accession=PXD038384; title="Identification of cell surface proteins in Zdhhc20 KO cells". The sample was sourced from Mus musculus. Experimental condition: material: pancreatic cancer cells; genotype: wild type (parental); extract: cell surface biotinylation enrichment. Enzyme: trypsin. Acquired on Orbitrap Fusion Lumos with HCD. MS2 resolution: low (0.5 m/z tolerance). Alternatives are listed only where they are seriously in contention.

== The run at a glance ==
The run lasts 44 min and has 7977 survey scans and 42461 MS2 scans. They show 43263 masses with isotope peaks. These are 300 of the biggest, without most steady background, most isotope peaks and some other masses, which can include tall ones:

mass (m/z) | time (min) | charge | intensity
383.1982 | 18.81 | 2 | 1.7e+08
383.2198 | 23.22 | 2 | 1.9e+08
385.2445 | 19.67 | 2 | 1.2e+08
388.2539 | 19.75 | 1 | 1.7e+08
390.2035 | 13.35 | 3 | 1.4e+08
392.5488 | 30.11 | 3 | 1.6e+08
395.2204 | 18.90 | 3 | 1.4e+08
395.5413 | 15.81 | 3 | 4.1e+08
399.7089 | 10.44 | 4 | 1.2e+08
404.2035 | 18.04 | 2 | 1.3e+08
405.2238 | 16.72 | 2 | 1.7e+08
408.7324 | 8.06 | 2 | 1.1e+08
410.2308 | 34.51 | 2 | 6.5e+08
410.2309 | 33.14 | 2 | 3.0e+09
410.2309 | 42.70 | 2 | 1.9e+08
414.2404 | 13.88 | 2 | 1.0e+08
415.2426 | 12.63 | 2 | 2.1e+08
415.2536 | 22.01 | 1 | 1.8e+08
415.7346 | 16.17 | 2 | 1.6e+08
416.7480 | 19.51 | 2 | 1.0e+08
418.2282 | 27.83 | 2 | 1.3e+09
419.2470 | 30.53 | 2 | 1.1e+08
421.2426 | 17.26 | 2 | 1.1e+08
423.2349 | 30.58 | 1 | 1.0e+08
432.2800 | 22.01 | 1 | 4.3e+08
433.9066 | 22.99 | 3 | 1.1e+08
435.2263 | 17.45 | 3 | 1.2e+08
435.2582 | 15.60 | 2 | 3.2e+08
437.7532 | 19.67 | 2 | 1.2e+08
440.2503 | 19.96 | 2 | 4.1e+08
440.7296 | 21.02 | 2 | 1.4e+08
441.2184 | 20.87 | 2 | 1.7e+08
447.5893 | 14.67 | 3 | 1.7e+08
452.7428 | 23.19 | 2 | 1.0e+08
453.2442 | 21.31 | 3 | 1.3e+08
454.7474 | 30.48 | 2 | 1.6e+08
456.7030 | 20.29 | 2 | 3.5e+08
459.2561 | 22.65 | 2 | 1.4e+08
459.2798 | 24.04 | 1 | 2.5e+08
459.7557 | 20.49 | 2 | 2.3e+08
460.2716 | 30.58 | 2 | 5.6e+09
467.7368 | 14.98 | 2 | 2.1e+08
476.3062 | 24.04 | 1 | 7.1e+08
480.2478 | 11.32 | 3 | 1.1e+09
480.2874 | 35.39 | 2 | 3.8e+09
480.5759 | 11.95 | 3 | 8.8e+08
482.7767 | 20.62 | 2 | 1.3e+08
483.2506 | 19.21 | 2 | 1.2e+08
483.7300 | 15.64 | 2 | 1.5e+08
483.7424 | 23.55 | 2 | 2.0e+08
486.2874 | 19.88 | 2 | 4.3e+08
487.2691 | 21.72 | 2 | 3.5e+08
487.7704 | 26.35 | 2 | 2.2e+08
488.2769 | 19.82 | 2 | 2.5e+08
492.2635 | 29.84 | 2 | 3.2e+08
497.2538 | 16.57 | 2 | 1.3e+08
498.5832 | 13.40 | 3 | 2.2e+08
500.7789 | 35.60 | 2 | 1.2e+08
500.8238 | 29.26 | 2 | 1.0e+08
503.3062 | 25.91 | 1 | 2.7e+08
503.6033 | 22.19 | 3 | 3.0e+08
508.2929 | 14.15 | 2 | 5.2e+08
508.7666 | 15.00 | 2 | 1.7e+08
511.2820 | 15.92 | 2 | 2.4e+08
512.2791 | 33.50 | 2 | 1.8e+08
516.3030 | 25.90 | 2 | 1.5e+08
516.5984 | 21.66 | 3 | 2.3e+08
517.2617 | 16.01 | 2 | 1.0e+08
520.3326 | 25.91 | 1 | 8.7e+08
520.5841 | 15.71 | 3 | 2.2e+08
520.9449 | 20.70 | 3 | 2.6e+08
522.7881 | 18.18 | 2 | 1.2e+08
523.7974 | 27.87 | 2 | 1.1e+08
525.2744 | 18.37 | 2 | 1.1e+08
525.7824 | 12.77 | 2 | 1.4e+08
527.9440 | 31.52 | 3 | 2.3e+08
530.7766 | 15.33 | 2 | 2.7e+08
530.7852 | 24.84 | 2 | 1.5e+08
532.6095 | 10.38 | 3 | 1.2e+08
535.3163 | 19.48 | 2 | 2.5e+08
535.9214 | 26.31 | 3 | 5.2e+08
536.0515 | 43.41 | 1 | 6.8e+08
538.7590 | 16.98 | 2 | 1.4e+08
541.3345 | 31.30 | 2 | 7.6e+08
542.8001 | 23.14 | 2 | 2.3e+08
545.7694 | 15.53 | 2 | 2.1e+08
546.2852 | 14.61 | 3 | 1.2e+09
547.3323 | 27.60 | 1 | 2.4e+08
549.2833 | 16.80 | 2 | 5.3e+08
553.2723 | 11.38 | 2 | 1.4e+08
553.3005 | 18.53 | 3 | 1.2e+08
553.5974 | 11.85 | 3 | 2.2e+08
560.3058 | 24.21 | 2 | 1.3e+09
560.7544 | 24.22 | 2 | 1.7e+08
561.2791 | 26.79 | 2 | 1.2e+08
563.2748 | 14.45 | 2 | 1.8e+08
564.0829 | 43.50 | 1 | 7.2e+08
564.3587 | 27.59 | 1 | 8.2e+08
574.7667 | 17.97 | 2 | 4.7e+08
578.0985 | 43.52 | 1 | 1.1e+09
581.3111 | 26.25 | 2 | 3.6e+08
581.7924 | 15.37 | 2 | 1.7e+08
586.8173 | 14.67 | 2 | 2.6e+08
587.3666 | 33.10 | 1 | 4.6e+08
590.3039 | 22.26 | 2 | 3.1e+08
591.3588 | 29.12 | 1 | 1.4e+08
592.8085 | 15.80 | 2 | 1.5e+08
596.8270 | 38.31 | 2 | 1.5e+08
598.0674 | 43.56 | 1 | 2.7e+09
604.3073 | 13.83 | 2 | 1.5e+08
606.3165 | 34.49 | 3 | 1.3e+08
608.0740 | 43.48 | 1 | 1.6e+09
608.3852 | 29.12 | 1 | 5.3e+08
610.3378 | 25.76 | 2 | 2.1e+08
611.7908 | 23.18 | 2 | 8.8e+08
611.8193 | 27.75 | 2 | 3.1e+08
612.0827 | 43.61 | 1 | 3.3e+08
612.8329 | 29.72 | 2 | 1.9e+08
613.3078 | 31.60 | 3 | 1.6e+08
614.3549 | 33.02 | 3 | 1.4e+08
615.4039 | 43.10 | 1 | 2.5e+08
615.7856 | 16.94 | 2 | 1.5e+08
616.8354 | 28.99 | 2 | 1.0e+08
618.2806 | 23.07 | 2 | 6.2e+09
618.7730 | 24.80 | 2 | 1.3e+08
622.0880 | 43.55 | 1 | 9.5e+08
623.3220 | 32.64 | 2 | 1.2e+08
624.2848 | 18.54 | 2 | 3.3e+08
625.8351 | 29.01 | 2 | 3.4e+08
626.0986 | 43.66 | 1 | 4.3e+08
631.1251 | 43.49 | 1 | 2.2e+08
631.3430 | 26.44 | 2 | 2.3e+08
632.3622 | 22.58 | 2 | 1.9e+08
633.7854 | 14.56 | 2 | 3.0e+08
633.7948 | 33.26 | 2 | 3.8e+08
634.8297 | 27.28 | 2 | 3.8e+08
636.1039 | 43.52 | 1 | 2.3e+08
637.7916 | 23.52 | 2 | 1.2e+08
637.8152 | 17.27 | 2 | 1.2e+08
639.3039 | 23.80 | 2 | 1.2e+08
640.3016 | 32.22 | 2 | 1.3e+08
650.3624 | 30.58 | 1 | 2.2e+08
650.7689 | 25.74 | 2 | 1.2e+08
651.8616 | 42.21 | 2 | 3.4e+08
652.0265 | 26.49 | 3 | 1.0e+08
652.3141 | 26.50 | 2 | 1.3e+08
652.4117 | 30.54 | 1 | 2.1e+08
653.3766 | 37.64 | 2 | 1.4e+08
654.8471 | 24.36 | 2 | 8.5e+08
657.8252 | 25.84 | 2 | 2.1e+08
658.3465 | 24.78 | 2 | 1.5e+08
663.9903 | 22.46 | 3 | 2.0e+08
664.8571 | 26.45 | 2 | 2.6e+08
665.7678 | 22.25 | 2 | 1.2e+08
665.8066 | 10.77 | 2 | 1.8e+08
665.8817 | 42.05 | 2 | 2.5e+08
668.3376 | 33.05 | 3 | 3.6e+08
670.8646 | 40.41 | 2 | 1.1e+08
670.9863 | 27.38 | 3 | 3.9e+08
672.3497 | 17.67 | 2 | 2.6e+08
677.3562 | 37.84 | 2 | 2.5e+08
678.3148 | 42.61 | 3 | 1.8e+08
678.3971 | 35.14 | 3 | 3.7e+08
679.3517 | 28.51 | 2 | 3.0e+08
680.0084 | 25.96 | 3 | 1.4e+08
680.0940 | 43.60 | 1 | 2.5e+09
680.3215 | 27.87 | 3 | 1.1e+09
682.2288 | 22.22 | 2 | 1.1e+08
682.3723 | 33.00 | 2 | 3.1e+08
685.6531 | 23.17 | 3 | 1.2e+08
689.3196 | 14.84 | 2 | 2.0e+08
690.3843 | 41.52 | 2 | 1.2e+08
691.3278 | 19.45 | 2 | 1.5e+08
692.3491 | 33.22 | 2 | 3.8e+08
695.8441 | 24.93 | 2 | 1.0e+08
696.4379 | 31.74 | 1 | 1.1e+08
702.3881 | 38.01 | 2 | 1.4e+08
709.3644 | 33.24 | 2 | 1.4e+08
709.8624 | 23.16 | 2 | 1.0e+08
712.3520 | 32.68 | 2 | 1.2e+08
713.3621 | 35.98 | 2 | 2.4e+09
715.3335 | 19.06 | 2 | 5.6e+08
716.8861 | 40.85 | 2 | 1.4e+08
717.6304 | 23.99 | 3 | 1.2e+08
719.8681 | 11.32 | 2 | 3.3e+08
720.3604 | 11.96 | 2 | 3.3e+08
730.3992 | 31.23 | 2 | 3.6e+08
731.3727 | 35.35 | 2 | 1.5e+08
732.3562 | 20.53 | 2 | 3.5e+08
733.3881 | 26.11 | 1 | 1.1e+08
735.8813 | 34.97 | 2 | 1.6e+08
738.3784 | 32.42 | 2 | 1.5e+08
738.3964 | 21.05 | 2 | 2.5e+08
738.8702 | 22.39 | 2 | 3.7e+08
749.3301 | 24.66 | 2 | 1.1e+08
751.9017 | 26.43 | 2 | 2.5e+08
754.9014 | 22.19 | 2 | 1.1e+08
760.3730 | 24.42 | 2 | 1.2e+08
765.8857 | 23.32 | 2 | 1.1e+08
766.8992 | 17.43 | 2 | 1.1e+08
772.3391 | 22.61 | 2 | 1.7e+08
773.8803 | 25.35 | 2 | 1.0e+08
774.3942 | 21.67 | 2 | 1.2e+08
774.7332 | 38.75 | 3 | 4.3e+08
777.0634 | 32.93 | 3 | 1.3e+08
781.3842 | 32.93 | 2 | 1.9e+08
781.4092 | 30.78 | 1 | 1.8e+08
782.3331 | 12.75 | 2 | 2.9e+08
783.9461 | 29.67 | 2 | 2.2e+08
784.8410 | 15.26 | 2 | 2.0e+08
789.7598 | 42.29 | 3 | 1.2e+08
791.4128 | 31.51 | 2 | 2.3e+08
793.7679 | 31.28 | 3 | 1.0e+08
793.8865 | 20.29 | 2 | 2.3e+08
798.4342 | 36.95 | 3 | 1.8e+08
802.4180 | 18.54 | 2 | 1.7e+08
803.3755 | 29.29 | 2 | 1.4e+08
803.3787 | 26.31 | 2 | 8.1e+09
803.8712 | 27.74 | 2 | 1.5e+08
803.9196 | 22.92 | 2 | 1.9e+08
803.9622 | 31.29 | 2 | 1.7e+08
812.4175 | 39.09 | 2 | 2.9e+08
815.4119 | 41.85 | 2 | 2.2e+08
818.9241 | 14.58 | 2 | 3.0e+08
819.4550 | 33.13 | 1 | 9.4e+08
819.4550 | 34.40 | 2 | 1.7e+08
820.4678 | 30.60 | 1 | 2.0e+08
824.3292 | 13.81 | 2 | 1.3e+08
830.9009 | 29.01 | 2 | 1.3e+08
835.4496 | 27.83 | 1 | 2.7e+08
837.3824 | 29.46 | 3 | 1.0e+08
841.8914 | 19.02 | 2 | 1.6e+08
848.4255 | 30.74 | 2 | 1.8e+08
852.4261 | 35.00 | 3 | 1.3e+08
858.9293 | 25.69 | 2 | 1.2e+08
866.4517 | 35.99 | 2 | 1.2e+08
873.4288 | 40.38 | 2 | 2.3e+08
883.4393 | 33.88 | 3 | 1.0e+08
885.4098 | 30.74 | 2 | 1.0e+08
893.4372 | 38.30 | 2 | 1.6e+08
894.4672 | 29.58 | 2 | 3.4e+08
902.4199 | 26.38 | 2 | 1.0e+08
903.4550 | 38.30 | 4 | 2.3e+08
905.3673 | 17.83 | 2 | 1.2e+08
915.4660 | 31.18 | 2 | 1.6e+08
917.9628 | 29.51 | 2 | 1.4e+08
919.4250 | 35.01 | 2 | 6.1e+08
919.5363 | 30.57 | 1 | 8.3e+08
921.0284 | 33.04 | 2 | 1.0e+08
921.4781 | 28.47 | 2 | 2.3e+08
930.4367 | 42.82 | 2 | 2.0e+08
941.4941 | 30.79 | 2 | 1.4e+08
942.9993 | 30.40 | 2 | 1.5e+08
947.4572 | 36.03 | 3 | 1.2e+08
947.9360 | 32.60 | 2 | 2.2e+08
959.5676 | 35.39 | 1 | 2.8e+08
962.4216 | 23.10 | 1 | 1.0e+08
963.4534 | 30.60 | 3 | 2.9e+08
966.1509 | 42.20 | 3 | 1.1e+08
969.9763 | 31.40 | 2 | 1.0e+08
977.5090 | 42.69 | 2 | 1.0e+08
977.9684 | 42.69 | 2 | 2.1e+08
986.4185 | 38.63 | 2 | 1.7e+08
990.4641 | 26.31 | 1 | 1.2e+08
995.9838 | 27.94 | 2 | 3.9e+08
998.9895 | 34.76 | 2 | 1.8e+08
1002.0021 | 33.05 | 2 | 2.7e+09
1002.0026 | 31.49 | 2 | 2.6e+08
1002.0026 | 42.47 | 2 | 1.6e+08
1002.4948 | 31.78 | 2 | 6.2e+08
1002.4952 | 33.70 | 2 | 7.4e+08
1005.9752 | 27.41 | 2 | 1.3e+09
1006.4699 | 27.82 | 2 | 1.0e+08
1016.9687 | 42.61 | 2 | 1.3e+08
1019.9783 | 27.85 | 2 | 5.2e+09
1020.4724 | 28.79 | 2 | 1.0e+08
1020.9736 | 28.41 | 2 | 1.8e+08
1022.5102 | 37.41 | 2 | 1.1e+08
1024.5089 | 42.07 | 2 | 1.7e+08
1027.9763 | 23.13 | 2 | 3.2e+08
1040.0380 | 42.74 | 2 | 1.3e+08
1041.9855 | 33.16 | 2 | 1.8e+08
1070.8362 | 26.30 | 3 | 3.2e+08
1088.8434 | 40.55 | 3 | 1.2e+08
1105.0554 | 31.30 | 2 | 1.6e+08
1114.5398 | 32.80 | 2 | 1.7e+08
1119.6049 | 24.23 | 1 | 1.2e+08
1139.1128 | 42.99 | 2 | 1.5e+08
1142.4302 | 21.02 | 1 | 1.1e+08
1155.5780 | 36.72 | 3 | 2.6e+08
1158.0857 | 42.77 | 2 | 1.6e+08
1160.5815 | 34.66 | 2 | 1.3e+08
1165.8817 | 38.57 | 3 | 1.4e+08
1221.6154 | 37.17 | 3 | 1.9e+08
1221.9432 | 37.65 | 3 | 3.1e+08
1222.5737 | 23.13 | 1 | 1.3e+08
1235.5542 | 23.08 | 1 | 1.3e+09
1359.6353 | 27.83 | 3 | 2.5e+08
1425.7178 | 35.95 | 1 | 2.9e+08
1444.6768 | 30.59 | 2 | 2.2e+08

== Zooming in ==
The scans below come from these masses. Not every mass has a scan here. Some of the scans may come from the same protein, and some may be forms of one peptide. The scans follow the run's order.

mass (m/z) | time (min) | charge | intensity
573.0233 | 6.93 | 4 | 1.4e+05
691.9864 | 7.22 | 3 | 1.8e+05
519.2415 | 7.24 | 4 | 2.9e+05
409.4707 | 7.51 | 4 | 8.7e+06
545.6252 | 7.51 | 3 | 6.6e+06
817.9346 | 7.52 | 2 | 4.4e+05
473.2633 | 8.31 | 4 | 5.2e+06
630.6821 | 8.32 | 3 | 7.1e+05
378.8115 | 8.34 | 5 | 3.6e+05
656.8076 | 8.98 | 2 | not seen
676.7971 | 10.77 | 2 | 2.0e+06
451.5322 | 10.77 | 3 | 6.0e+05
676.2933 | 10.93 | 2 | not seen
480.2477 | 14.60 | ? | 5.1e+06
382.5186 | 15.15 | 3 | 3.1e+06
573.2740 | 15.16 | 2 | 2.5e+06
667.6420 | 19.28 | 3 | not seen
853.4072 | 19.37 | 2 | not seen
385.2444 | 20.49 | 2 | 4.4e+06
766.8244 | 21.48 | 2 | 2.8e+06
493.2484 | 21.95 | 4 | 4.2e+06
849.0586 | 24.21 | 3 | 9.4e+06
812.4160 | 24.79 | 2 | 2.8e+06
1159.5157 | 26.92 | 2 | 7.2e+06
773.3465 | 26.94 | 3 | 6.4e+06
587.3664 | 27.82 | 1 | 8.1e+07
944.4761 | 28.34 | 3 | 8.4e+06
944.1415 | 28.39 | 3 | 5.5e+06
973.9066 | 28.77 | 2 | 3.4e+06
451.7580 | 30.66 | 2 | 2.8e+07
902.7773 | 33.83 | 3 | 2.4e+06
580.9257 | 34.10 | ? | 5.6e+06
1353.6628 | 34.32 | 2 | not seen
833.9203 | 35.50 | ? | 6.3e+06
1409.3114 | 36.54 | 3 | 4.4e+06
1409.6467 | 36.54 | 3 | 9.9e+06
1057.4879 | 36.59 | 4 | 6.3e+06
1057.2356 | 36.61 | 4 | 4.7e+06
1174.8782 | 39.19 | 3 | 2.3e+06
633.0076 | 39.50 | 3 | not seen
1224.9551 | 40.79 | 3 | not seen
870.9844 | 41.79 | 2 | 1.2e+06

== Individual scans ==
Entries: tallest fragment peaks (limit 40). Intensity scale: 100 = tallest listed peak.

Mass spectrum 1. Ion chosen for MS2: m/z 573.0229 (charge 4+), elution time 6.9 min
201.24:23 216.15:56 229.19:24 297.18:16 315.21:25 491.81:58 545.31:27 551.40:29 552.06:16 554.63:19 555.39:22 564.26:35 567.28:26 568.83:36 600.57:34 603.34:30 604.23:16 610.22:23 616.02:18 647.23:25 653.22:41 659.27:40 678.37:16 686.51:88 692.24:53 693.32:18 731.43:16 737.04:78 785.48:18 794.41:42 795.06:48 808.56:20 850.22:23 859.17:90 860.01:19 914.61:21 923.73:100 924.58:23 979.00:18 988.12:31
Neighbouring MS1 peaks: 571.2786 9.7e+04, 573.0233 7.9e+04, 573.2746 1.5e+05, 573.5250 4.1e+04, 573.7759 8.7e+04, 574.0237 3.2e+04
Best candidate: SKVEEEDTGDRPGASGAGNREK - 0.99
Source protein: EH domain binding protein 1-like 1 (Ehbp1l1, E9QP49)
Assignments: b2+ 216.15; b3-H2O+ 297.18; b3+ 315.21; y15+++ 491.81; a5+ 545.31; b5-H2O+ 555.39; precursor-H2O++++ 568.83; y12++ 600.57; y5+ 603.34; y5+ 13C 604.23; y19+++ 659.27; y14++ 686.51; y7+ 731.43; y15++ 737.04; y16-H2O++ 785.48; y16++ 794.41; b16++ 808.56; y17++ 859.17; y18-H2O++ 914.61; y18++ 923.73; y19-H2O++ 979.00; y19++ 988.12

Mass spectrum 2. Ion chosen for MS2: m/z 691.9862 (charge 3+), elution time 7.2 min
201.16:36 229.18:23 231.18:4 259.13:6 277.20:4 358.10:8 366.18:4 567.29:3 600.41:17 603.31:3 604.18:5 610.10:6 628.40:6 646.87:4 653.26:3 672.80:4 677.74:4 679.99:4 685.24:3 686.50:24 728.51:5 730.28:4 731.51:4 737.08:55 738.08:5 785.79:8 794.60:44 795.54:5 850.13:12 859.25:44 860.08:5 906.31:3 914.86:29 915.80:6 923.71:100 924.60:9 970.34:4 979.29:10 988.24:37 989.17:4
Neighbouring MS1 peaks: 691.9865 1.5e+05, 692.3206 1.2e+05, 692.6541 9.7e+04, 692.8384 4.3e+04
Against scan 1, this peptide measures about 215.13 Da lighter. Shared peaks include scan 1's y7+, y12++, y14++, y15++, y16++, y17++, y18++ and y19++.
Best candidate: VEEEDTGDRPGASGAGNREK - 0.99
Source protein: EH domain binding protein 1-like 1 (Ehbp1l1, E9QP49)
Assignments: a2+ 201.16; b2+ 229.18; y2-NH3+ 259.13; b3+ 358.10; y12++ 600.41; y5+ 603.31; b6-H2O+ 685.24; y14++ 686.50; y7+ 731.51; y15++ 737.08; y16++ 794.60; y17-H2O++ 850.13; y17++ 859.25; y18-H2O++ or y18-NH3++ 914.86; y18++ 923.71; y19-H2O++ or y19-NH3++ 979.29; y19++ 988.24

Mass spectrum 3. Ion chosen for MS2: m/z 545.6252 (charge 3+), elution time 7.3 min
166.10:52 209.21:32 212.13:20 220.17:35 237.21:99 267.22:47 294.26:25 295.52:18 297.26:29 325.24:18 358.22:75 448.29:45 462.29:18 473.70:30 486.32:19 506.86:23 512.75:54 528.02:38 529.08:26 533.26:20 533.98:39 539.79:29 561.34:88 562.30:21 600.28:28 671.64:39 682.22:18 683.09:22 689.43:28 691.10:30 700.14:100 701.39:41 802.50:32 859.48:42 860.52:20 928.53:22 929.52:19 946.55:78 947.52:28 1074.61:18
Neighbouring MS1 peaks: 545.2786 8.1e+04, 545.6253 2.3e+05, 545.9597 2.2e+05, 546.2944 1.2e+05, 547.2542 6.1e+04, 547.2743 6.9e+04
Best candidate: VHGPGIQSGTTNKPNK - 0.99
Source protein: Filamin-A (Flna, Q8BTM8)
Assignments: a2+ 209.21; b2+ 237.21; b3+ 294.26; y3+ 358.22; b5+ 448.29; y9++ 473.70; y4+ 486.32; y15+++ 512.75; precursor-H2O+++ 539.79; b6+ 561.34; b6+ 13C 562.30; y5+ 600.28; y13++ 671.64; b7+ 689.43; y14-H2O++ 691.10; y14++ 700.14; y6+ 701.39; y7+ 802.50; y8+ 859.48; y8+ 13C 860.52; y9-H2O+ 928.53; y9+ 946.55; y9+ 13C 947.52; y10+ 1074.61

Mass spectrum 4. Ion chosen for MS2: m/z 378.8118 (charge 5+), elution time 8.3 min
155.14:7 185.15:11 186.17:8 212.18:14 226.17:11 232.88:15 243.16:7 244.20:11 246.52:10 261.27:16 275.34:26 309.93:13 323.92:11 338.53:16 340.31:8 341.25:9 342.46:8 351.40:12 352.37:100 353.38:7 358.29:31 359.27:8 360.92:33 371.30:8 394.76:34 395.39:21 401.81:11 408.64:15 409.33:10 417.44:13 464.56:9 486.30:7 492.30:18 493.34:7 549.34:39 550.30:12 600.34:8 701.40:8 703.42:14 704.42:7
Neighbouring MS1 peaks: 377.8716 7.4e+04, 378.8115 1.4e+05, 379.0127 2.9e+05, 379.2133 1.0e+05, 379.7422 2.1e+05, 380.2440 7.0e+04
Relative to scan 3, the neutral mass is about 255.17 Da heavier. The peaks in common include scan 3's y3+, y4+, y5+ and y6+. Shifted by that mass: scan 3's b2+ to 492.30 (b4+ here), b3+ to 549.34 (b5+ here), b5+ to 703.42 (b7+ here).
Best candidate: VRVHGPGIQSGTTNKPNK - 0.99
Source protein: Filamin-A (Flna, Q8BTM8)
Assignments: y2-H2O+ 243.16; y2+ 261.27; b5++ 275.34; b6++ 323.92; y3-H2O+ 340.31; y3-NH3+ 341.25; y6++ 351.40; b7++ 352.37; y3+ 358.29; y3+ 13C 359.27; y7++ 401.81; y4+ 486.30; b4+ 492.30; b4+ 13C 493.34; b5+ 549.34; b5+ 13C 550.30; y5+ 600.34; y6+ 701.40; b7+ 703.42; b7+ 13C 704.42

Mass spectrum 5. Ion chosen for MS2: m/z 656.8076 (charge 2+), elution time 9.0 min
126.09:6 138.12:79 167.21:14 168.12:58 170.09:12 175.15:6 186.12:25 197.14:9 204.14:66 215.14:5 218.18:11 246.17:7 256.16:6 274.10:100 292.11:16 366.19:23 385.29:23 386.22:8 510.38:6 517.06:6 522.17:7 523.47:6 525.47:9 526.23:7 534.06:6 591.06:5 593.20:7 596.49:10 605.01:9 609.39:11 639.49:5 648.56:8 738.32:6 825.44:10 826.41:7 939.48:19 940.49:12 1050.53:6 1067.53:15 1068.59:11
Best candidate: NMQNSESHPLR - 0.99
Source protein: Receptor-type tyrosine-protein phosphatase eta (Ptprj, Q64455)
Assignments: y1+ 175.15; a2+ 218.18; b2+ 246.17; y3+ 385.29; y3+ 13C 386.22; y9-H2O++ 525.47; y5+ 609.39; y6+ 738.32; y7+ 825.44; y7+ 13C 826.41; y8+ 939.48; y8+ 13C 940.49; y9-NH3+ 1050.53; y9+ 1067.53; y9+ 13C 1068.59

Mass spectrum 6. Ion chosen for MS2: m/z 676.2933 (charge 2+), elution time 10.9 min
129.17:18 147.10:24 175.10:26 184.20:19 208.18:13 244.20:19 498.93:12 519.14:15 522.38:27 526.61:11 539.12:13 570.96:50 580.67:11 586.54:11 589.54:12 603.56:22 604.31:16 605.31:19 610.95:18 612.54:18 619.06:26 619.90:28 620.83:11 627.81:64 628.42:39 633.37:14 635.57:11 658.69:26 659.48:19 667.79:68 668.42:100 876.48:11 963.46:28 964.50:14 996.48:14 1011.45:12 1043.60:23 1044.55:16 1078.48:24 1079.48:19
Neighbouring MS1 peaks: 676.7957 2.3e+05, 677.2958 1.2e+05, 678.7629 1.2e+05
Best candidate: ACVDSNENGDLSK - 0.99
Source protein: Tripeptidyl-peptidase 2 (Tpp2, Q64514)
Assignments: y1-H2O+ 129.17; y1+ or a2+ 147.10; b2+ 175.10; y5+ 519.14; y11++ 589.54; y6+ 633.37; y8+ 876.48; y9+ 963.46; y9+ 13C 964.50; y10+ 1078.48; y10+ 13C 1079.48

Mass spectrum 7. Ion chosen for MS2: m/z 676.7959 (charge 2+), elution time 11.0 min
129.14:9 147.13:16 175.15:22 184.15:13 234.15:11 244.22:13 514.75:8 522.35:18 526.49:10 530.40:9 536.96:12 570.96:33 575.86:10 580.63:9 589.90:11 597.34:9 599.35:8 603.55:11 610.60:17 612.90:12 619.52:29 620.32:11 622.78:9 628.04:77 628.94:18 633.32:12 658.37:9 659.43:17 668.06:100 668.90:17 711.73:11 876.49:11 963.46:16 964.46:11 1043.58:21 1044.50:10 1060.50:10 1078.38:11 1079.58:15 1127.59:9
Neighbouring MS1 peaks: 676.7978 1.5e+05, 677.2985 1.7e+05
Best candidate: ACVDSNENGDLSK selected as M+1 - 0.99
Source protein: Tripeptidyl-peptidase 2 (Tpp2, Q64514)
Assignments: y1-H2O+ 129.14; y1+ or a2+ 147.13; b2+ 175.15; y2+ 234.15; y6+ 633.32; y8+ 876.49; y9+ 963.46; y9+ 13C 964.46; y10-H2O+ 1060.50; y10+ 1078.38

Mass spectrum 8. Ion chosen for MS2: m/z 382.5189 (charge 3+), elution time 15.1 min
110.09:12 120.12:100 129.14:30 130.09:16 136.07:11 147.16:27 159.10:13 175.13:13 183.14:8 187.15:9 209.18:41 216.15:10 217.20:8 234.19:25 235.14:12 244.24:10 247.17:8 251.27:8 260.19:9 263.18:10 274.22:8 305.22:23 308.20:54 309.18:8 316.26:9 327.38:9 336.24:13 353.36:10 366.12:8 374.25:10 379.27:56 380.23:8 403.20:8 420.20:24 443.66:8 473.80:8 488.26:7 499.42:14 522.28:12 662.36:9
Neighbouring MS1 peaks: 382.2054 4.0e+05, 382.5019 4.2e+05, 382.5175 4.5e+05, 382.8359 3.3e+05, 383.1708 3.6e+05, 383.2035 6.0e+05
Best candidate: AHVAPCFDASK - 0.99
Source protein: Filamin-A (Flna, Q8BTM8)
Assignments: imm H 110.09; imm F 120.12; y1-H2O+ 129.14; y1+ 147.16; b2+ 209.18; y2-H2O+ 216.15; y2+ 234.19; y3+ 305.22; b3+ 308.20; b4+ 379.27; b4+ 13C 380.23; y4-NH3+ 403.20

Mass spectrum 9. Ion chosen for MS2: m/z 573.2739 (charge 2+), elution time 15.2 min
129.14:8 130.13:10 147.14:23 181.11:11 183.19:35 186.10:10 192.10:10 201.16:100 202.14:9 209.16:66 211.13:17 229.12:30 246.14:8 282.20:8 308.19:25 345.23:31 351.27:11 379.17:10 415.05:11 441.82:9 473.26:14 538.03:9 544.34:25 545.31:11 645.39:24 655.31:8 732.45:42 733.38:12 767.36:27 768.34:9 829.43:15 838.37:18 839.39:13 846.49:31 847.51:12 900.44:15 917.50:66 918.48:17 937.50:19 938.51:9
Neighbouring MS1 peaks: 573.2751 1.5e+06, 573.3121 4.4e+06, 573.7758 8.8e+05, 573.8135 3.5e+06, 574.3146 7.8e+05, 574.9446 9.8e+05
The same neutral mass as scan 8, at another charge and at about the same time. Recurring here: that scan's b2+, b3+, b4+ and y1+.
Best candidate: AHVAPCFDASK - 0.99
Source protein: Filamin-A (Flna, Q8BTM8)
Assignments: y1-H2O+ 129.14; y1-NH3+ 130.13; y1+ 147.14; a2+ 181.11; b2+ 209.16; b3+ 308.19; a4+ 351.27; b4+ 379.17; y10++ 538.03; y7+ 767.36; y7+ 13C 768.34; y8+ 838.37; y8+ 13C 839.39; y9+ 937.50; y9+ 13C 938.51

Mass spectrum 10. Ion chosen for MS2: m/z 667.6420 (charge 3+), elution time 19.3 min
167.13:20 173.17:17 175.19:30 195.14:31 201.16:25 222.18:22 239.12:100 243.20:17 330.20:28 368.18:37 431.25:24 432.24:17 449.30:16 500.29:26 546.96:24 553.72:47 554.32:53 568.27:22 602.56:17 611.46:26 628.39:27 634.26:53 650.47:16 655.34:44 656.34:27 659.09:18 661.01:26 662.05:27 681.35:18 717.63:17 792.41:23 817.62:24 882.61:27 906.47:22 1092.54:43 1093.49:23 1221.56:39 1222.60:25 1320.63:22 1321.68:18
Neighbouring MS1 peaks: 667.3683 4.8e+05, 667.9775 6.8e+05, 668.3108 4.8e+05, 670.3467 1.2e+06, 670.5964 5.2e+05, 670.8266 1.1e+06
Best candidate: THEAEIVEGENHTYCIR - 0.99
Source protein: Filamin-A (Flna, Q8BTM8)
Assignments: y1+ 175.19; b2+ 239.12; b3+ 368.18; y9++ 546.96; y4+ 554.32; b5+ 568.27; y10++ 611.46; y16+++ 634.26; y5+ 655.34; y11++ 661.01; precursor-H2O+++ 662.05; b6+ 681.35; y12++ 717.63; y6+ 792.41; y14++ 817.62; y7+ 906.47; y9+ 1092.54; y9+ 13C 1093.49; y10+ 1221.56; y10+ 13C 1222.60; y11+ 1320.63; y11+ 13C 1321.68

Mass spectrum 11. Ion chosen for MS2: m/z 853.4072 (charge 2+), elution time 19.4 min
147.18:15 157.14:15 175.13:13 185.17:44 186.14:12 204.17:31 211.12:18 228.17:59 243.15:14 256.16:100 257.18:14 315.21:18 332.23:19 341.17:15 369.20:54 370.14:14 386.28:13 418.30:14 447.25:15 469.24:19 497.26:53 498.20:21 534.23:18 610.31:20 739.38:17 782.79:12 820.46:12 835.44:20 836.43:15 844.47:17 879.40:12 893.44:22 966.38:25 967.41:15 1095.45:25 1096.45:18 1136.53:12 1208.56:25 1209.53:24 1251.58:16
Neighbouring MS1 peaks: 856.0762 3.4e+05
Best candidate: VQVQDNEGCSVEATVK - 0.90
Source protein: Filamin-A (Flna, Q8BTM8)
Assignments: y1+ 147.18; b2-NH3+ 211.12; b2+ 228.17; y4+ 418.30; y9++ 447.25; precursor-H2O++ 844.47; y9+ 893.44; y11+ 1136.53; y12+ 1251.58

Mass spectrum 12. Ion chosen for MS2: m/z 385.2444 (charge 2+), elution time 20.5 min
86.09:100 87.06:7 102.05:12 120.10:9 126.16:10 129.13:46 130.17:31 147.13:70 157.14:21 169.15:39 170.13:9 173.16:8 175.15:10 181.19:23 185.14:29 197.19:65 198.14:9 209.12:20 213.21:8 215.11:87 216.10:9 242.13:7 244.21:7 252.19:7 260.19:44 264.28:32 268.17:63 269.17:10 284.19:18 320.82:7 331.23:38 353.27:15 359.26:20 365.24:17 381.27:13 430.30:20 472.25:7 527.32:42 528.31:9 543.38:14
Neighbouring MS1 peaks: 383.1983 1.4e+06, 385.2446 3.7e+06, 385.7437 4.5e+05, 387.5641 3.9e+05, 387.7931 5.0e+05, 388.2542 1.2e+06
Best candidate: EIPVAIK - 0.90
Source protein: Ephrin type-A receptor 2 (Epha2, Q03145) (or a close relative)
Assignments: imm L/I 86.09; a1+ 102.05; y1-H2O+ 129.13; y1+ 147.13; a2+ 215.11; y2-H2O+ 242.13; y2+ 260.19; y5++ 264.28; y6++ 320.82; y3+ 331.23; y4+ 430.30; y5+ 527.32; y5+ 13C 528.31

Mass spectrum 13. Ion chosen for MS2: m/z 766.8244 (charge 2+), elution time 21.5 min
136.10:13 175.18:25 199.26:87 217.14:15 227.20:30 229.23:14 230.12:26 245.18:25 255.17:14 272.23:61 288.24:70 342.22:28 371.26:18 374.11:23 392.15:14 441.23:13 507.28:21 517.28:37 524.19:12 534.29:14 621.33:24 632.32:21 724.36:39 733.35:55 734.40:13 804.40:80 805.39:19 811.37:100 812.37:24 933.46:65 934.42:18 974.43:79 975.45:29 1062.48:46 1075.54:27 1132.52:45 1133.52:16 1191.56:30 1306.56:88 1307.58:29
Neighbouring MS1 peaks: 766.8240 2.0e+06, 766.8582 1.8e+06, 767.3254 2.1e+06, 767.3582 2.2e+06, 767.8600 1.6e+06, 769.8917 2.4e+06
Best candidate: DNGNGTYSCSYVPR - 0.99
Source protein: Filamin-A (Flna, Q8BTM8)
Assignments: imm Y 136.10; y1+ 175.18; b2+ 230.12; y2-NH3+ 255.17; y2+ 272.23; y3+ 371.26; b5-NH3+ 441.23; y4-NH3+ 517.28; y4+ 534.29; y5+ 621.33; y6+ 724.36; y7+ 811.37; y7+ 13C 812.37; y8+ 974.43; y8+ 13C 975.45; y9+ 1075.54; y10+ 1132.52; y10+ 13C 1133.52

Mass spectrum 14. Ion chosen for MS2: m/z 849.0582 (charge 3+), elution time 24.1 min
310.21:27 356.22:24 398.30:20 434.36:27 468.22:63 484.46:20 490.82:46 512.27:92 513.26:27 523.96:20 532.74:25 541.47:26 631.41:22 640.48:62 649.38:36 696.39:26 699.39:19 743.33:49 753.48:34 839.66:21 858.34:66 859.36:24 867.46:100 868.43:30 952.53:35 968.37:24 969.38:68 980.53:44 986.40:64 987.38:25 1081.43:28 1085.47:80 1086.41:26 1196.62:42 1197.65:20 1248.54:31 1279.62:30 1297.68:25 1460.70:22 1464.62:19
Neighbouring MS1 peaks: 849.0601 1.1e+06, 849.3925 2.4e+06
Best candidate: ARVANPSGNLTDTYVQDCGDGTYK - 0.99
Source protein: Filamin-A (Flna, Q8BTM8)
Assignments: y2+ 310.21; b4+ 398.30; b9++ 434.36; y4+ 468.22; b10++ 490.82; b5+ 512.27; b5+ 13C 513.26; b11++ 541.47; y6+ or b13-H2O++ 640.48; b13++ 649.38; b7+ 696.39; y7+ 743.33; b8+ 753.48; y15++ 839.66; y8+ 858.34; y8+ 13C 859.36; b9+ 867.46; b9+ 13C 868.43; a10+ 952.53; y9-H2O+ 968.37; y18++ or y9-NH3+ 969.38; b10+ 980.53; y9+ 986.40; y9+ 13C 987.38; y10+ 1085.47; y10+ 13C 1086.41; b12+ 1196.62; b12+ 13C 1197.65; y11+ 1248.54; b13-H2O+ 1279.62; b13+ 1297.68; b14+ 1460.70; y13+ 1464.62

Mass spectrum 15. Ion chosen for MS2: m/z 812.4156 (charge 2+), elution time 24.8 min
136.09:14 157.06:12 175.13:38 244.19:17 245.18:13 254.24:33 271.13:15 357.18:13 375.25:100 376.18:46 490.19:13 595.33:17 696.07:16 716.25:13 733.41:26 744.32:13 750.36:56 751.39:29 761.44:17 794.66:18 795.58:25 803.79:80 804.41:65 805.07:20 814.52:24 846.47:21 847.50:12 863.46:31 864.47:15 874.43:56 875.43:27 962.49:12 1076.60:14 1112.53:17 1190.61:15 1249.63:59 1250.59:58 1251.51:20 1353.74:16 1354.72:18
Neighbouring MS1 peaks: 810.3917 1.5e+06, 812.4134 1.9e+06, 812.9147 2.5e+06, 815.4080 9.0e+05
Best candidate: NRYNNVLPYDISR - 0.99
Source protein: Receptor-type tyrosine-protein phosphatase eta (Ptprj, Q64455)
Assignments: imm Y 136.09; y1-H2O+ 157.06; y1+ 175.13; y2-H2O+ 244.19; b2+ 271.13; y3-H2O+ 357.18; y3+ 375.25; y4+ 490.19; y6-NH3+ or a6+ 733.41; b6-NH3+ 744.32; y6+ 750.36; y6+ 13C 751.39; b6+ 761.44; precursor-H2O++ 803.79; y7-NH3+ or a7+ 846.47; y7+ 863.46; y7+ 13C 864.47; b7+ 874.43; b7+ 13C 875.43; y8+ 962.49; y9+ 1076.60; y10+ 1190.61; b10+ 1249.63; b10+ 13C 1250.59; y11+ 1353.74

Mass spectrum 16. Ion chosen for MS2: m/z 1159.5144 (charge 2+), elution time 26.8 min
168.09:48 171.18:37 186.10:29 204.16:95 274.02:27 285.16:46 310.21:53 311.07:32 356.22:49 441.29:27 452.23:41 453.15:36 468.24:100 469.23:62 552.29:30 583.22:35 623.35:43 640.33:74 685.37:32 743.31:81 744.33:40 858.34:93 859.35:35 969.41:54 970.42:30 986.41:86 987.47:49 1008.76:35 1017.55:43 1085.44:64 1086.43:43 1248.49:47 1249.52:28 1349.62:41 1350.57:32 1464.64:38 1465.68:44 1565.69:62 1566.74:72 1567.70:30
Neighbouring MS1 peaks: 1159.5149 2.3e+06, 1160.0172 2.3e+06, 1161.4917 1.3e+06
Against scan 14, the neutral mass is about 227.14 Da lighter. The peaks in common include that scan's y2+, y4+, y7+, y8+, y9+, y10+, y11+ and y13+. Shifted by that mass: scan 14's b4+ to 171.18 (b2+ here), b5+ to 285.16 (b3+ here).
Best candidate: VANPSGNLTDTYVQDCGDGTYK - 0.99
Source protein: Filamin-A (Flna, Q8BTM8)
Assignments: b2+ 171.18; b3+ 285.16; y2+ 310.21; a5+ 441.29; b5-NH3+ 452.23; y4+ 468.24; y5+ 583.22; b7-NH3+ or y6-NH3+ 623.35; y6+ or b7+ 640.33; y7+ 743.31; y7+ 13C 744.33; y8+ 858.34; y8+ 13C 859.35; y9+ 986.41; y9+ 13C 987.47; y19++ 1017.55; y10+ 1085.44; y10+ 13C 1086.43; y11+ 1248.49; y11+ 13C 1249.52; y12+ 1349.62; y12+ 13C 1350.57; y13+ 1464.64; y14+ 1565.69; y14+ 13C 1566.74

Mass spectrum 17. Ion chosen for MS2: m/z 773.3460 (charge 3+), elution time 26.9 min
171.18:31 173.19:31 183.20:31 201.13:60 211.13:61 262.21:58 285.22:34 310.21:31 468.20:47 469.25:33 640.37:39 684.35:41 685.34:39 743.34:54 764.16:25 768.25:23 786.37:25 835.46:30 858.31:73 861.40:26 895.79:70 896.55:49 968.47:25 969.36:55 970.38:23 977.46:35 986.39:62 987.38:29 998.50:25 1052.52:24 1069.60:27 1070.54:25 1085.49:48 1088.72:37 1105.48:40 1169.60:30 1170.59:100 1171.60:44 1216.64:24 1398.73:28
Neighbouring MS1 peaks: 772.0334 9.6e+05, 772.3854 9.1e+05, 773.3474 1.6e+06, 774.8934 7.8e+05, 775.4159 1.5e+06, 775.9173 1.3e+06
The same neutral mass as scan 16, in a different charge state and at about the same time. Recurring here: that scan's b2+, b3+, y2+, y4+, y7+, y8+, y9+ and y10+.
Best candidate: VANPSGNLTDTYVQDCGDGTYK - 0.99
Source protein: Filamin-A (Flna, Q8BTM8)
Assignments: b2+ 171.18; b3+ 285.22; y2+ 310.21; y4+ 468.20; y6+ or b7+ 640.37; y7+ 743.34; y8+ 858.31; y9-H2O+ 968.47; y9+ 986.39; y9+ 13C 987.38; b11-H2O+ 1052.52; y10+ 1085.49; b12-NH3+ 1216.64

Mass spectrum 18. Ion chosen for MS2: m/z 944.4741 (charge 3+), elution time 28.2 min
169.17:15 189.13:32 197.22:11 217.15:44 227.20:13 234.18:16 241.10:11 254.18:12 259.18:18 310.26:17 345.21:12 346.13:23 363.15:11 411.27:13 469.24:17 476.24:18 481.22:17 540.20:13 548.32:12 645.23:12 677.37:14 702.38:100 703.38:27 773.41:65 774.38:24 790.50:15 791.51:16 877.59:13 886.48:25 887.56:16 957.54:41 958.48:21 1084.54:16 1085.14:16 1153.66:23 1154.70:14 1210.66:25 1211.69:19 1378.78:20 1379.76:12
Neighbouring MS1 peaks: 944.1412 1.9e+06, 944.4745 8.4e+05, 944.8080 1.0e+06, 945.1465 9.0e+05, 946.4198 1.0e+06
Best candidate: SEEETSPLVTHQNPAGPVAIAPELESK selected as M+1 - 0.85
Source protein: Neutral amino acid transporter A (Slc1a4, O35874)
Assignments: a2+ 189.13; b2+ 217.15; y2+ 234.18; y3-H2O+ 345.21; b3+ 346.13; y3+ 363.15; y4+ 476.24; b6-H2O+ 645.23; y6+ 702.38; y6+ 13C 703.38; y7+ 773.41; y7+ 13C 774.38; y8+ 886.48; y8+ 13C 887.56; y9+ 957.54; y9+ 13C 958.48; y21++ 1084.54; y11+ 1153.66; y11+ 13C 1154.70; y12+ 1210.66; y12+ 13C 1211.69; y14+ 1378.78; y14+ 13C 1379.76

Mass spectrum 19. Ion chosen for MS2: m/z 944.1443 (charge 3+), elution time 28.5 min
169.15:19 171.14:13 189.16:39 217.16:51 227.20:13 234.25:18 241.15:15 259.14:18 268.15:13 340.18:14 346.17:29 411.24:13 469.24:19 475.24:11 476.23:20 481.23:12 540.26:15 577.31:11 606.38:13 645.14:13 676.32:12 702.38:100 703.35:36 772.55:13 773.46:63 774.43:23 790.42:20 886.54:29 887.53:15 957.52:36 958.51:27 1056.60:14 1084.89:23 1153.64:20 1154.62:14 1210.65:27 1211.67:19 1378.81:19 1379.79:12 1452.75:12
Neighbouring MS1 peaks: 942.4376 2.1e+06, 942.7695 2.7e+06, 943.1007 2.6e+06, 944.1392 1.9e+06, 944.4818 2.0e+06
Best candidate: SEEETSPLVTHQNPAGPVAIAPELESK - 0.99
Source protein: Neutral amino acid transporter A (Slc1a4, O35874)
Assignments: a2+ 189.16; b2+ 217.16; y2+ 234.25; b3+ 346.17; b4+ 475.24; y4+ 476.23; y11++ 577.31; y6+ 702.38; y6+ 13C 703.35; y7+ 773.46; y7+ 13C 774.43; y8+ 886.54; y8+ 13C 887.53; y9+ 957.52; y9+ 13C 958.51; y10+ 1056.60; y21++ 1084.89; y11+ 1153.64; y11+ 13C 1154.62; b11+ or y12+ 1210.65; y14+ 1378.81; y14+ 13C 1379.79; b13+ 1452.75

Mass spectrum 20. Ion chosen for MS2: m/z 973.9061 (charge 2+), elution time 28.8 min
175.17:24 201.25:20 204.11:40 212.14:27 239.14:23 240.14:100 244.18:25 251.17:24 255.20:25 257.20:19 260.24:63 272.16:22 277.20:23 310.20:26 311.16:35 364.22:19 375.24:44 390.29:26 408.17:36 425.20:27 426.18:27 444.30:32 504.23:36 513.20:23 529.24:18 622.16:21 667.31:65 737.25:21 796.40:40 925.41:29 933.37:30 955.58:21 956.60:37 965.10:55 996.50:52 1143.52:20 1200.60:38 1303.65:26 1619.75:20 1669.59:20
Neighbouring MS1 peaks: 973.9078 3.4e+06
Best candidate: QQADSNCGFAEEYEDLK - 0.99
Source protein: Receptor-type tyrosine-protein phosphatase eta (Ptprj, Q64455)
Assignments: b2-H2O+ 239.14; b2-NH3+ 240.14; b2+ 257.20; y2+ 260.24; b3-H2O+ 310.20; b3-NH3+ 311.16; y3+ 375.24; b4-H2O+ 425.20; y4+ 504.23; b5-NH3+ 513.20; y5+ 667.31; y6+ 796.40; y7+ 925.41; b9-H2O+ 933.37; precursor-H2O++ 965.10; y8+ 996.50; y9+ 1143.52; y10+ 1200.60; y11+ 1303.65; y14+ 1619.75; b15-H2O+ 1669.59

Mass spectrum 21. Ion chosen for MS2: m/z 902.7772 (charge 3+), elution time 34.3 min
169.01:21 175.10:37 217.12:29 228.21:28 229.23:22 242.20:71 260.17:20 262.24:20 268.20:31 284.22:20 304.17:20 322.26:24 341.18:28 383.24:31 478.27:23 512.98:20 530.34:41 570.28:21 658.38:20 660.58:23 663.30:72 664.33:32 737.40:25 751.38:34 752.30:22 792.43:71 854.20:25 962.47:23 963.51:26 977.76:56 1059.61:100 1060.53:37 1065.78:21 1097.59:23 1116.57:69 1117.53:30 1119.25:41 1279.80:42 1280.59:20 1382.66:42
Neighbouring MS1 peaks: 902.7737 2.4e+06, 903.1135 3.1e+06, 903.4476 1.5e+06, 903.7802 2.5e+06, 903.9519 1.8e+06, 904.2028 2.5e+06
Best candidate: LQVEPAVDTSGVQCYGPGIEGQGVFR - 0.99
Source protein: Filamin-A (Flna, Q8BTM8)
Assignments: y1+ 175.10; b2+ 242.20; b5++ 284.22; y2-H2O+ 304.17; y2+ 322.26; b3+ 341.18; y4+ 478.27; y10++ 530.34; y6+ 663.30; y6+ 13C 664.33; b7+ 737.40; y7+ 792.43; y9+ 962.47; y10+ 1059.61; y10+ 13C 1060.53; b11+ 1097.59; y11+ 1116.57; y11+ 13C 1117.53; y22++ 1119.25; y12+ 1279.80; y13+ 1382.66

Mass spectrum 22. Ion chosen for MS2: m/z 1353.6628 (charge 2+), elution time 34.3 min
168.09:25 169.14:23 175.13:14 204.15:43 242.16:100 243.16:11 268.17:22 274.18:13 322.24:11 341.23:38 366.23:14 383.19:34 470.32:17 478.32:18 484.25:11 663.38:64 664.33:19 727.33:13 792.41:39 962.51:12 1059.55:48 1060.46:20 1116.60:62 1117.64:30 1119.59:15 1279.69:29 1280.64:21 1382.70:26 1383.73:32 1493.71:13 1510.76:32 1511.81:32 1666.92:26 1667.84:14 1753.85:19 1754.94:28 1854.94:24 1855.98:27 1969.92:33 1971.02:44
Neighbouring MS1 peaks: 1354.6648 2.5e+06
The same neutral mass as scan 21, at another charge and at about the same time. Shared peaks include that scan's y4+, y6+, y7+, y9+, y10+, y11+, y12+ and y13+.
Best candidate: LQVEPAVDTSGVQCYGPGIEGQGVFR - 0.99
Source protein: Filamin-A (Flna, Q8BTM8)
Assignments: y1+ 175.13; b2+ 242.16; y2+ 322.24; b3+ 341.23; b4+ 470.32; y4+ 478.32; y6+ 663.38; y6+ 13C 664.33; y7+ 792.41; y9+ 962.51; y10+ 1059.55; y10+ 13C 1060.46; y11+ 1116.60; y11+ 13C 1117.64; y12+ 1279.69; y12+ 13C 1280.64; y13+ 1382.70; y14-NH3+ 1493.71; y14+ 1510.76; y14+ 13C 1511.81; y16+ 1666.92; y16+ 13C 1667.84; y17+ 1753.85; y18+ 1854.94; y18+ 13C 1855.98; y19+ 1969.92; y19+ 13C 1971.02

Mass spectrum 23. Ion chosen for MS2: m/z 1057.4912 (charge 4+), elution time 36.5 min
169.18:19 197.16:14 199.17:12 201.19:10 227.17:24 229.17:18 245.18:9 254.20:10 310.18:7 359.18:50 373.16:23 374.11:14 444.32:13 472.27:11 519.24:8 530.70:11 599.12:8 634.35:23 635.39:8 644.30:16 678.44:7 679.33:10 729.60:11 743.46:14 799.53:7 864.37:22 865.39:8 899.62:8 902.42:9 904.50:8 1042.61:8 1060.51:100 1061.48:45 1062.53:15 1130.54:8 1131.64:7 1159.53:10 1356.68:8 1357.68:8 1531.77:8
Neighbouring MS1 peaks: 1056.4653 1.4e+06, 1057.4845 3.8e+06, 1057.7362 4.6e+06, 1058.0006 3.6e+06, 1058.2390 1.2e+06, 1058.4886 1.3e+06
Best candidate: VEYTPYEEGVHSVDVTYDGSPVPSSPFQVPVTEGCDPSR selected as M+1 - 0.90
Source protein: Filamin-A (Flna, Q8BTM8)
Assignments: a2+ 201.19; b2+ 229.17; y2-NH3+ 245.18; y3+ 359.18; y10++ 530.70; y6+ 634.35; y6+ 13C 635.39; y12++ 644.30; y8+ 864.37; y8+ 13C 865.39; y17++ 902.42; y10+ 1060.51; y10+ 13C 1061.48; y11+ 1159.53; y14+ 1531.77

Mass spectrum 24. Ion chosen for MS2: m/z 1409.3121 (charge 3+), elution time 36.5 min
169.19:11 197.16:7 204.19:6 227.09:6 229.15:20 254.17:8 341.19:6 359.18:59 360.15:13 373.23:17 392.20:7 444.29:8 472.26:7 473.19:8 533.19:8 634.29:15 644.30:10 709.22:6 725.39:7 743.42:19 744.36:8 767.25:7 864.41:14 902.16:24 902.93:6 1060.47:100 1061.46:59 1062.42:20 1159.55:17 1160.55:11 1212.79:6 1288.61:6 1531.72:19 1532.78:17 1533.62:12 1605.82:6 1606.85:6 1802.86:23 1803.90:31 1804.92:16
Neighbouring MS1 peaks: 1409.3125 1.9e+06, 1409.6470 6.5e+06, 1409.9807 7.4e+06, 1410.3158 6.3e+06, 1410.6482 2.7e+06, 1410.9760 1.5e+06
Best candidate: VEYTPYEEGVHSVDVTYDGSPVPSSPFQVPVTEGCDPSR - 0.90
Source protein: Filamin-A (Flna, Q8BTM8)
Assignments: b2+ 229.15; y3-H2O+ 341.19; y3+ 359.18; y3+ 13C 360.15; b3+ 392.20; y9-H2O++ 473.19; y6+ 634.29; y12++ 644.30; a6+ 725.39; y8+ 864.41; y17++ 902.16; y10+ 1060.47; y10+ 13C 1061.46; y11+ 1159.55; y11+ 13C 1160.55; b22++ 1212.79; y14+ 1531.72; y14+ 13C 1532.78; b14+ 1605.82; b14+ 13C 1606.85; y17+ 1802.86; y17+ 13C 1803.90

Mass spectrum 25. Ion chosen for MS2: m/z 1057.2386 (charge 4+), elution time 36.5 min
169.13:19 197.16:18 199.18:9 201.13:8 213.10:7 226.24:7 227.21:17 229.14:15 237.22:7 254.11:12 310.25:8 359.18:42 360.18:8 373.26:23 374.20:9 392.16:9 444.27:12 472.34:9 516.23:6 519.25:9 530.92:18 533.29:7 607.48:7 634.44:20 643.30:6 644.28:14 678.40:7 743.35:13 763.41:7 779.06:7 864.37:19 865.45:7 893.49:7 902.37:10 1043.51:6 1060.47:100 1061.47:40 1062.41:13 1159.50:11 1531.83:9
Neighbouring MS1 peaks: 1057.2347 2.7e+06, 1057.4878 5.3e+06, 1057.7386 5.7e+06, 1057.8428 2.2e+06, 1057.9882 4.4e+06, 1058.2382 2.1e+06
The same neutral mass as scan 24, in a different charge state and at about the same time. Recurring here: scan 24's b3+, y3+, y6+, y8+, y10+, y11+, y12++ and y14+.
Best candidate: VEYTPYEEGVHSVDVTYDGSPVPSSPFQVPVTEGCDPSR - 0.90
Source protein: Filamin-A (Flna, Q8BTM8)
Assignments: a2+ 201.13; b2+ 229.14; y3+ 359.18; y3+ 13C 360.18; b3+ 392.16; y10++ 530.92; y6+ 634.44; y12++ 644.28; y7+ 763.41; y8+ 864.37; y8+ 13C 865.45; y10+ 1060.47; y10+ 13C 1061.47; y11+ 1159.50; y14+ 1531.83

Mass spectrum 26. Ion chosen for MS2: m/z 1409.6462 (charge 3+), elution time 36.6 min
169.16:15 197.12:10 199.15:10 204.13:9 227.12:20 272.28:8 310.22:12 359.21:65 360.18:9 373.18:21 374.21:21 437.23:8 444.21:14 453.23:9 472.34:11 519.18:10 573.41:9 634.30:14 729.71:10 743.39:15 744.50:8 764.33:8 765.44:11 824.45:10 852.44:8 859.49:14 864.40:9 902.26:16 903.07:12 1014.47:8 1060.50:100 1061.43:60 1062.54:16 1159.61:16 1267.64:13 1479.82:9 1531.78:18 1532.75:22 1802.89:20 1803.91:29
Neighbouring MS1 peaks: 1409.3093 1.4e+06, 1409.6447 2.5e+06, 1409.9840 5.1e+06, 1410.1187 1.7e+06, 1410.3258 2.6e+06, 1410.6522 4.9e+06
Best candidate: VEYTPYEEGVHSVDVTYDGSPVPSSPFQVPVTEGCDPSR selected as M+1 - 0.60
Source protein: Filamin-A (Flna, Q8BTM8), if the peptide is right
Assignments: y3+ 359.21; y3+ 13C 360.18; b3-H2O+ 374.21; y6+ 634.30; y8+ 864.40; y17++ 902.26; y29-H2O+++ 1014.47; y10+ 1060.50; y10+ 13C 1061.43; y11+ 1159.61; y14+ 1531.78; y17+ 1802.89

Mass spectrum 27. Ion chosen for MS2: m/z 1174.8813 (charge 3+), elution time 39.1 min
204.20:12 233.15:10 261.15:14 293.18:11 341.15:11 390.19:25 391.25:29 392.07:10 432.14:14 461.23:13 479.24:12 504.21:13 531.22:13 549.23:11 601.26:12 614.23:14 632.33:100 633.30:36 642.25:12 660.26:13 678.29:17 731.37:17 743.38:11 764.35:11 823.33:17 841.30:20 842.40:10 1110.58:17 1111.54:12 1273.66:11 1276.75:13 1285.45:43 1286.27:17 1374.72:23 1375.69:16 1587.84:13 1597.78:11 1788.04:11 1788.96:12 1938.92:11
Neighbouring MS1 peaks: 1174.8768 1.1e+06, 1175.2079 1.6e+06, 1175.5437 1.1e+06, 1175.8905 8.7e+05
Best candidate: DGSCSVEYIPYEAGTYSLNVTYGGHQVPGSPFK - 0.90
Source protein: Filamin-A (Flna, Q8BTM8)
Assignments: y3+ 391.25; y3+ 13C 392.07; b5-H2O+ 432.14; y4-NH3+ 461.23; b6-H2O+ 531.22; b6+ 549.23; y6+ 632.33; y6+ 13C 633.30; b7-H2O+ 660.26; b7+ 678.29; y7+ 731.37; b8-H2O+ 823.33; b8+ 841.30; b8+ 13C 842.40; y11+ 1110.58; y11+ 13C 1111.54; y12+ 1273.66; y24++ 1285.45; y13+ 1374.72; y13+ 13C 1375.69; y15+ 1587.84; y17+ 1788.04; y17+ 13C 1788.96

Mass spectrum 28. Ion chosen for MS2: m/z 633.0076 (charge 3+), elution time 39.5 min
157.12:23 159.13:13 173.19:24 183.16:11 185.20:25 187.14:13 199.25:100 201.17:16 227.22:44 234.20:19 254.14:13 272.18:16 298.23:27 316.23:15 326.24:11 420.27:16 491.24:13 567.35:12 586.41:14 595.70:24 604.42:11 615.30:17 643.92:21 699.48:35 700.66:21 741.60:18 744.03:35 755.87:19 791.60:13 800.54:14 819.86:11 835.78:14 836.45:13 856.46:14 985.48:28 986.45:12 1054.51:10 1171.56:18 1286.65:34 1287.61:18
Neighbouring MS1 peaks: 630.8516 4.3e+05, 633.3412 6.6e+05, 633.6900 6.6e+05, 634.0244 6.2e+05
Best candidate: LIALSIDSVEDHLAWSK - 0.99
Source protein: Peroxiredoxin-6 (Prdx6, O08709)
Assignments: imm W 159.13; a2+ 199.25; b2+ 227.22; y2+ 234.20; b3+ 298.23; y3+ 420.27; y4+ 491.24; y10++ or y5-H2O+ 586.41; y16+++ 595.70; y5+ 604.42; y11++ 643.92; y13++ 744.03; y14-H2O++ 791.60; y14++ 800.54; y15++ 835.78; y7+ 856.46; y8+ 985.48; y8+ 13C 986.45; y10+ 1171.56; y11+ 1286.65; y11+ 13C 1287.61

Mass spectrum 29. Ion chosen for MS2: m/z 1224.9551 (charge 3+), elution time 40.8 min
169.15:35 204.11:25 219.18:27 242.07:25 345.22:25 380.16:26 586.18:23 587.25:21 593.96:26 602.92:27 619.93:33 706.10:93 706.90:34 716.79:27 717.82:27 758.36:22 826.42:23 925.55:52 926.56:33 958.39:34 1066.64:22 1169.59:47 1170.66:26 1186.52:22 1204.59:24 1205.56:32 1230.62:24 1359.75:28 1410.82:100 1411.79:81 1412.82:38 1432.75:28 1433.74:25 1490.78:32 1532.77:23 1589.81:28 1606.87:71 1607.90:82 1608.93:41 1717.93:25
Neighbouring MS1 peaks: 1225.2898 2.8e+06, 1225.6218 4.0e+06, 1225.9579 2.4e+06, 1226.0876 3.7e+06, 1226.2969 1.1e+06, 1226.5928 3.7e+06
Best candidate: FVPREEGPYEVEVTYDGVPVPGSPFPLEAVAPTK - 0.90
Source protein: Filamin-A (Flna, Q8BTM8)
Assignments: a2+ 219.18; y3+ 345.22; b6++ 380.16; y6+ 586.18; b10-H2O++ 593.96; b10++ 602.92; y14++ 706.10; b12++ 716.79; b6+ 758.36; y9+ 925.55; y9+ 13C 926.56; y11+ 1169.59; y11+ 13C 1170.66; b10-H2O+ 1186.52; b10+ 1204.59; y14+ 1410.82; y14+ 13C 1411.79; b12+ 1432.75; b12+ 13C 1433.74; y16-NH3+ 1589.81; y16+ 1606.87; y16+ 13C 1607.90

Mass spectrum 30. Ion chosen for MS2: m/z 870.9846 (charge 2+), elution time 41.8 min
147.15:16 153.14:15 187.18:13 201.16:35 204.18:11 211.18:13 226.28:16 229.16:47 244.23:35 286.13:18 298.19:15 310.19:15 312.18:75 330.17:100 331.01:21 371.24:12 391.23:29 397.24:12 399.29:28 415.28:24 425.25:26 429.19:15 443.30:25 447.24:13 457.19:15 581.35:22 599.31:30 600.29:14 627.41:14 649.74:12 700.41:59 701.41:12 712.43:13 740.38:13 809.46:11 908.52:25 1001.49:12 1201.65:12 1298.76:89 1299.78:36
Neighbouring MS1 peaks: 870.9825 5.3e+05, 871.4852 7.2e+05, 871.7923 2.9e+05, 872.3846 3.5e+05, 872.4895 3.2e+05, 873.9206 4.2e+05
Best candidate: PMTLPAETSLPLVFPK - 0.90
Assignments: y1+ 147.15; a2+ 201.16; b2-H2O+ 211.18; b2+ 229.16; y2+ 244.23; b3-H2O+ 312.18; b3+ 330.17; y3+ 391.23; a4+ 415.28; b4-H2O+ 425.25; b4+ 443.30; y6+ 700.41; y6+ 13C 701.41; a7+ 712.43; b7+ 740.38; y9+ 1001.49; y11+ 1201.65; y12+ 1298.76; y12+ 13C 1299.78

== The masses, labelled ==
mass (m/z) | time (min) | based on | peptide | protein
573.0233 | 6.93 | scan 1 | SKVEEEDTGDRPGASGAGNREK | Ehbp1l1
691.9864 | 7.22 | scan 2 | VEEEDTGDRPGASGAGNREK | Ehbp1l1
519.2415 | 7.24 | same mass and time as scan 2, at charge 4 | VEEEDTGDRPGASGAGNREK | Ehbp1l1
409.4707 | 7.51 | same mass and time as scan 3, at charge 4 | VHGPGIQSGTTNKPNK | Flna
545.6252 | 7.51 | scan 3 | VHGPGIQSGTTNKPNK | Flna
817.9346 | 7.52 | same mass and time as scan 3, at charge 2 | VHGPGIQSGTTNKPNK | Flna
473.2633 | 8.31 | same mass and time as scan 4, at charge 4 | VRVHGPGIQSGTTNKPNK | Flna
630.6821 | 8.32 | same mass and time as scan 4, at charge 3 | VRVHGPGIQSGTTNKPNK | Flna
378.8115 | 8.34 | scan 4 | VRVHGPGIQSGTTNKPNK | Flna
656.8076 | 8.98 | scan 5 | NMQNSESHPLR | Ptprj
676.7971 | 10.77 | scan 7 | ACVDSNENGDLSK selected as M+1 | Tpp2
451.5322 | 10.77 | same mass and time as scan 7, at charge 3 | ACVDSNENGDLSK selected as M+1 | Tpp2
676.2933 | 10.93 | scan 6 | ACVDSNENGDLSK | Tpp2
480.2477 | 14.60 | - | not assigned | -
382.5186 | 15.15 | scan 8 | AHVAPCFDASK | Flna
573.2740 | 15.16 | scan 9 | AHVAPCFDASK | Flna
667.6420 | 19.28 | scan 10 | THEAEIVEGENHTYCIR | Flna
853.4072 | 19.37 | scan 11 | VQVQDNEGCSVEATVK | Flna
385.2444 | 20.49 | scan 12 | EIPVAIK | Epha2 (or a close relative)
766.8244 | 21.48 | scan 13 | DNGNGTYSCSYVPR | Flna
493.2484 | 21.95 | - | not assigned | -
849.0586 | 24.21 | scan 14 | ARVANPSGNLTDTYVQDCGDGTYK | Flna
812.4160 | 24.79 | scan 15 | NRYNNVLPYDISR | Ptprj
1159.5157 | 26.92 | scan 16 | VANPSGNLTDTYVQDCGDGTYK | Flna
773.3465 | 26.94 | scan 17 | VANPSGNLTDTYVQDCGDGTYK | Flna
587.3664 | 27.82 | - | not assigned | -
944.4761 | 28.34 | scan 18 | SEEETSPLVTHQNPAGPVAIAPELESK selected as M+1 | Slc1a4
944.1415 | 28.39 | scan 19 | SEEETSPLVTHQNPAGPVAIAPELESK | Slc1a4
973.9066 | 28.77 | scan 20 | QQADSNCGFAEEYEDLK | Ptprj
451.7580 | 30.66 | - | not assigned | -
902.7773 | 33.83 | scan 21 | LQVEPAVDTSGVQCYGPGIEGQGVFR | Flna
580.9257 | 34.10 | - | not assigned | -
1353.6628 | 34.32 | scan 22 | LQVEPAVDTSGVQCYGPGIEGQGVFR | Flna
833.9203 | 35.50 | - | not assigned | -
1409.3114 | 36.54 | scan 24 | VEYTPYEEGVHSVDVTYDGSPVPSSPFQVPVTEGCDPSR | Flna
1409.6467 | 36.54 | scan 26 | VEYTPYEEGVHSVDVTYDGSPVPSSPFQVPVTEGCDPSR selected as M+1 (uncertain) | Flna, if the peptide is right
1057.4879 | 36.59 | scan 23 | VEYTPYEEGVHSVDVTYDGSPVPSSPFQVPVTEGCDPSR selected as M+1 | Flna
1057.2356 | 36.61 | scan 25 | VEYTPYEEGVHSVDVTYDGSPVPSSPFQVPVTEGCDPSR | Flna
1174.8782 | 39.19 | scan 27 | DGSCSVEYIPYEAGTYSLNVTYGGHQVPGSPFK | Flna
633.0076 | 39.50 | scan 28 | LIALSIDSVEDHLAWSK | Prdx6
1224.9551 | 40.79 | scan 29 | FVPREEGPYEVEVTYDGVPVPGSPFPLEAVAPTK | Flna
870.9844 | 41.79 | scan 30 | PMTLPAETSLPLVFPK | -

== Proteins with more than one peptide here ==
- Scans 1 and 2: 2 peptides of EH domain binding protein 1-like 1 (Ehbp1l1, E9QP49). These scans cover residues 376-397 of its 1718 residues.
- Scans 3, 4, 8, 9, 10, 11, 13, 14, 16, 17, 21, 22, 23, 24, 25, 27 and 29: 12 peptides of Filamin-A (Flna, Q8BTM8). These scans cover residues 709-738, 1033-1066, 1152-1162, 1247-1272, 1295-1375, 1407-1439 and 2185-2201 of its 2647 residues. Scan 26 may belong here too.
- Scans 5, 15 and 20: 3 peptides of Receptor-type tyrosine-protein phosphatase eta (Ptprj, Q64455). These scans cover residues 934-950, 970-982 and 1087-1097 of its 1238 residues.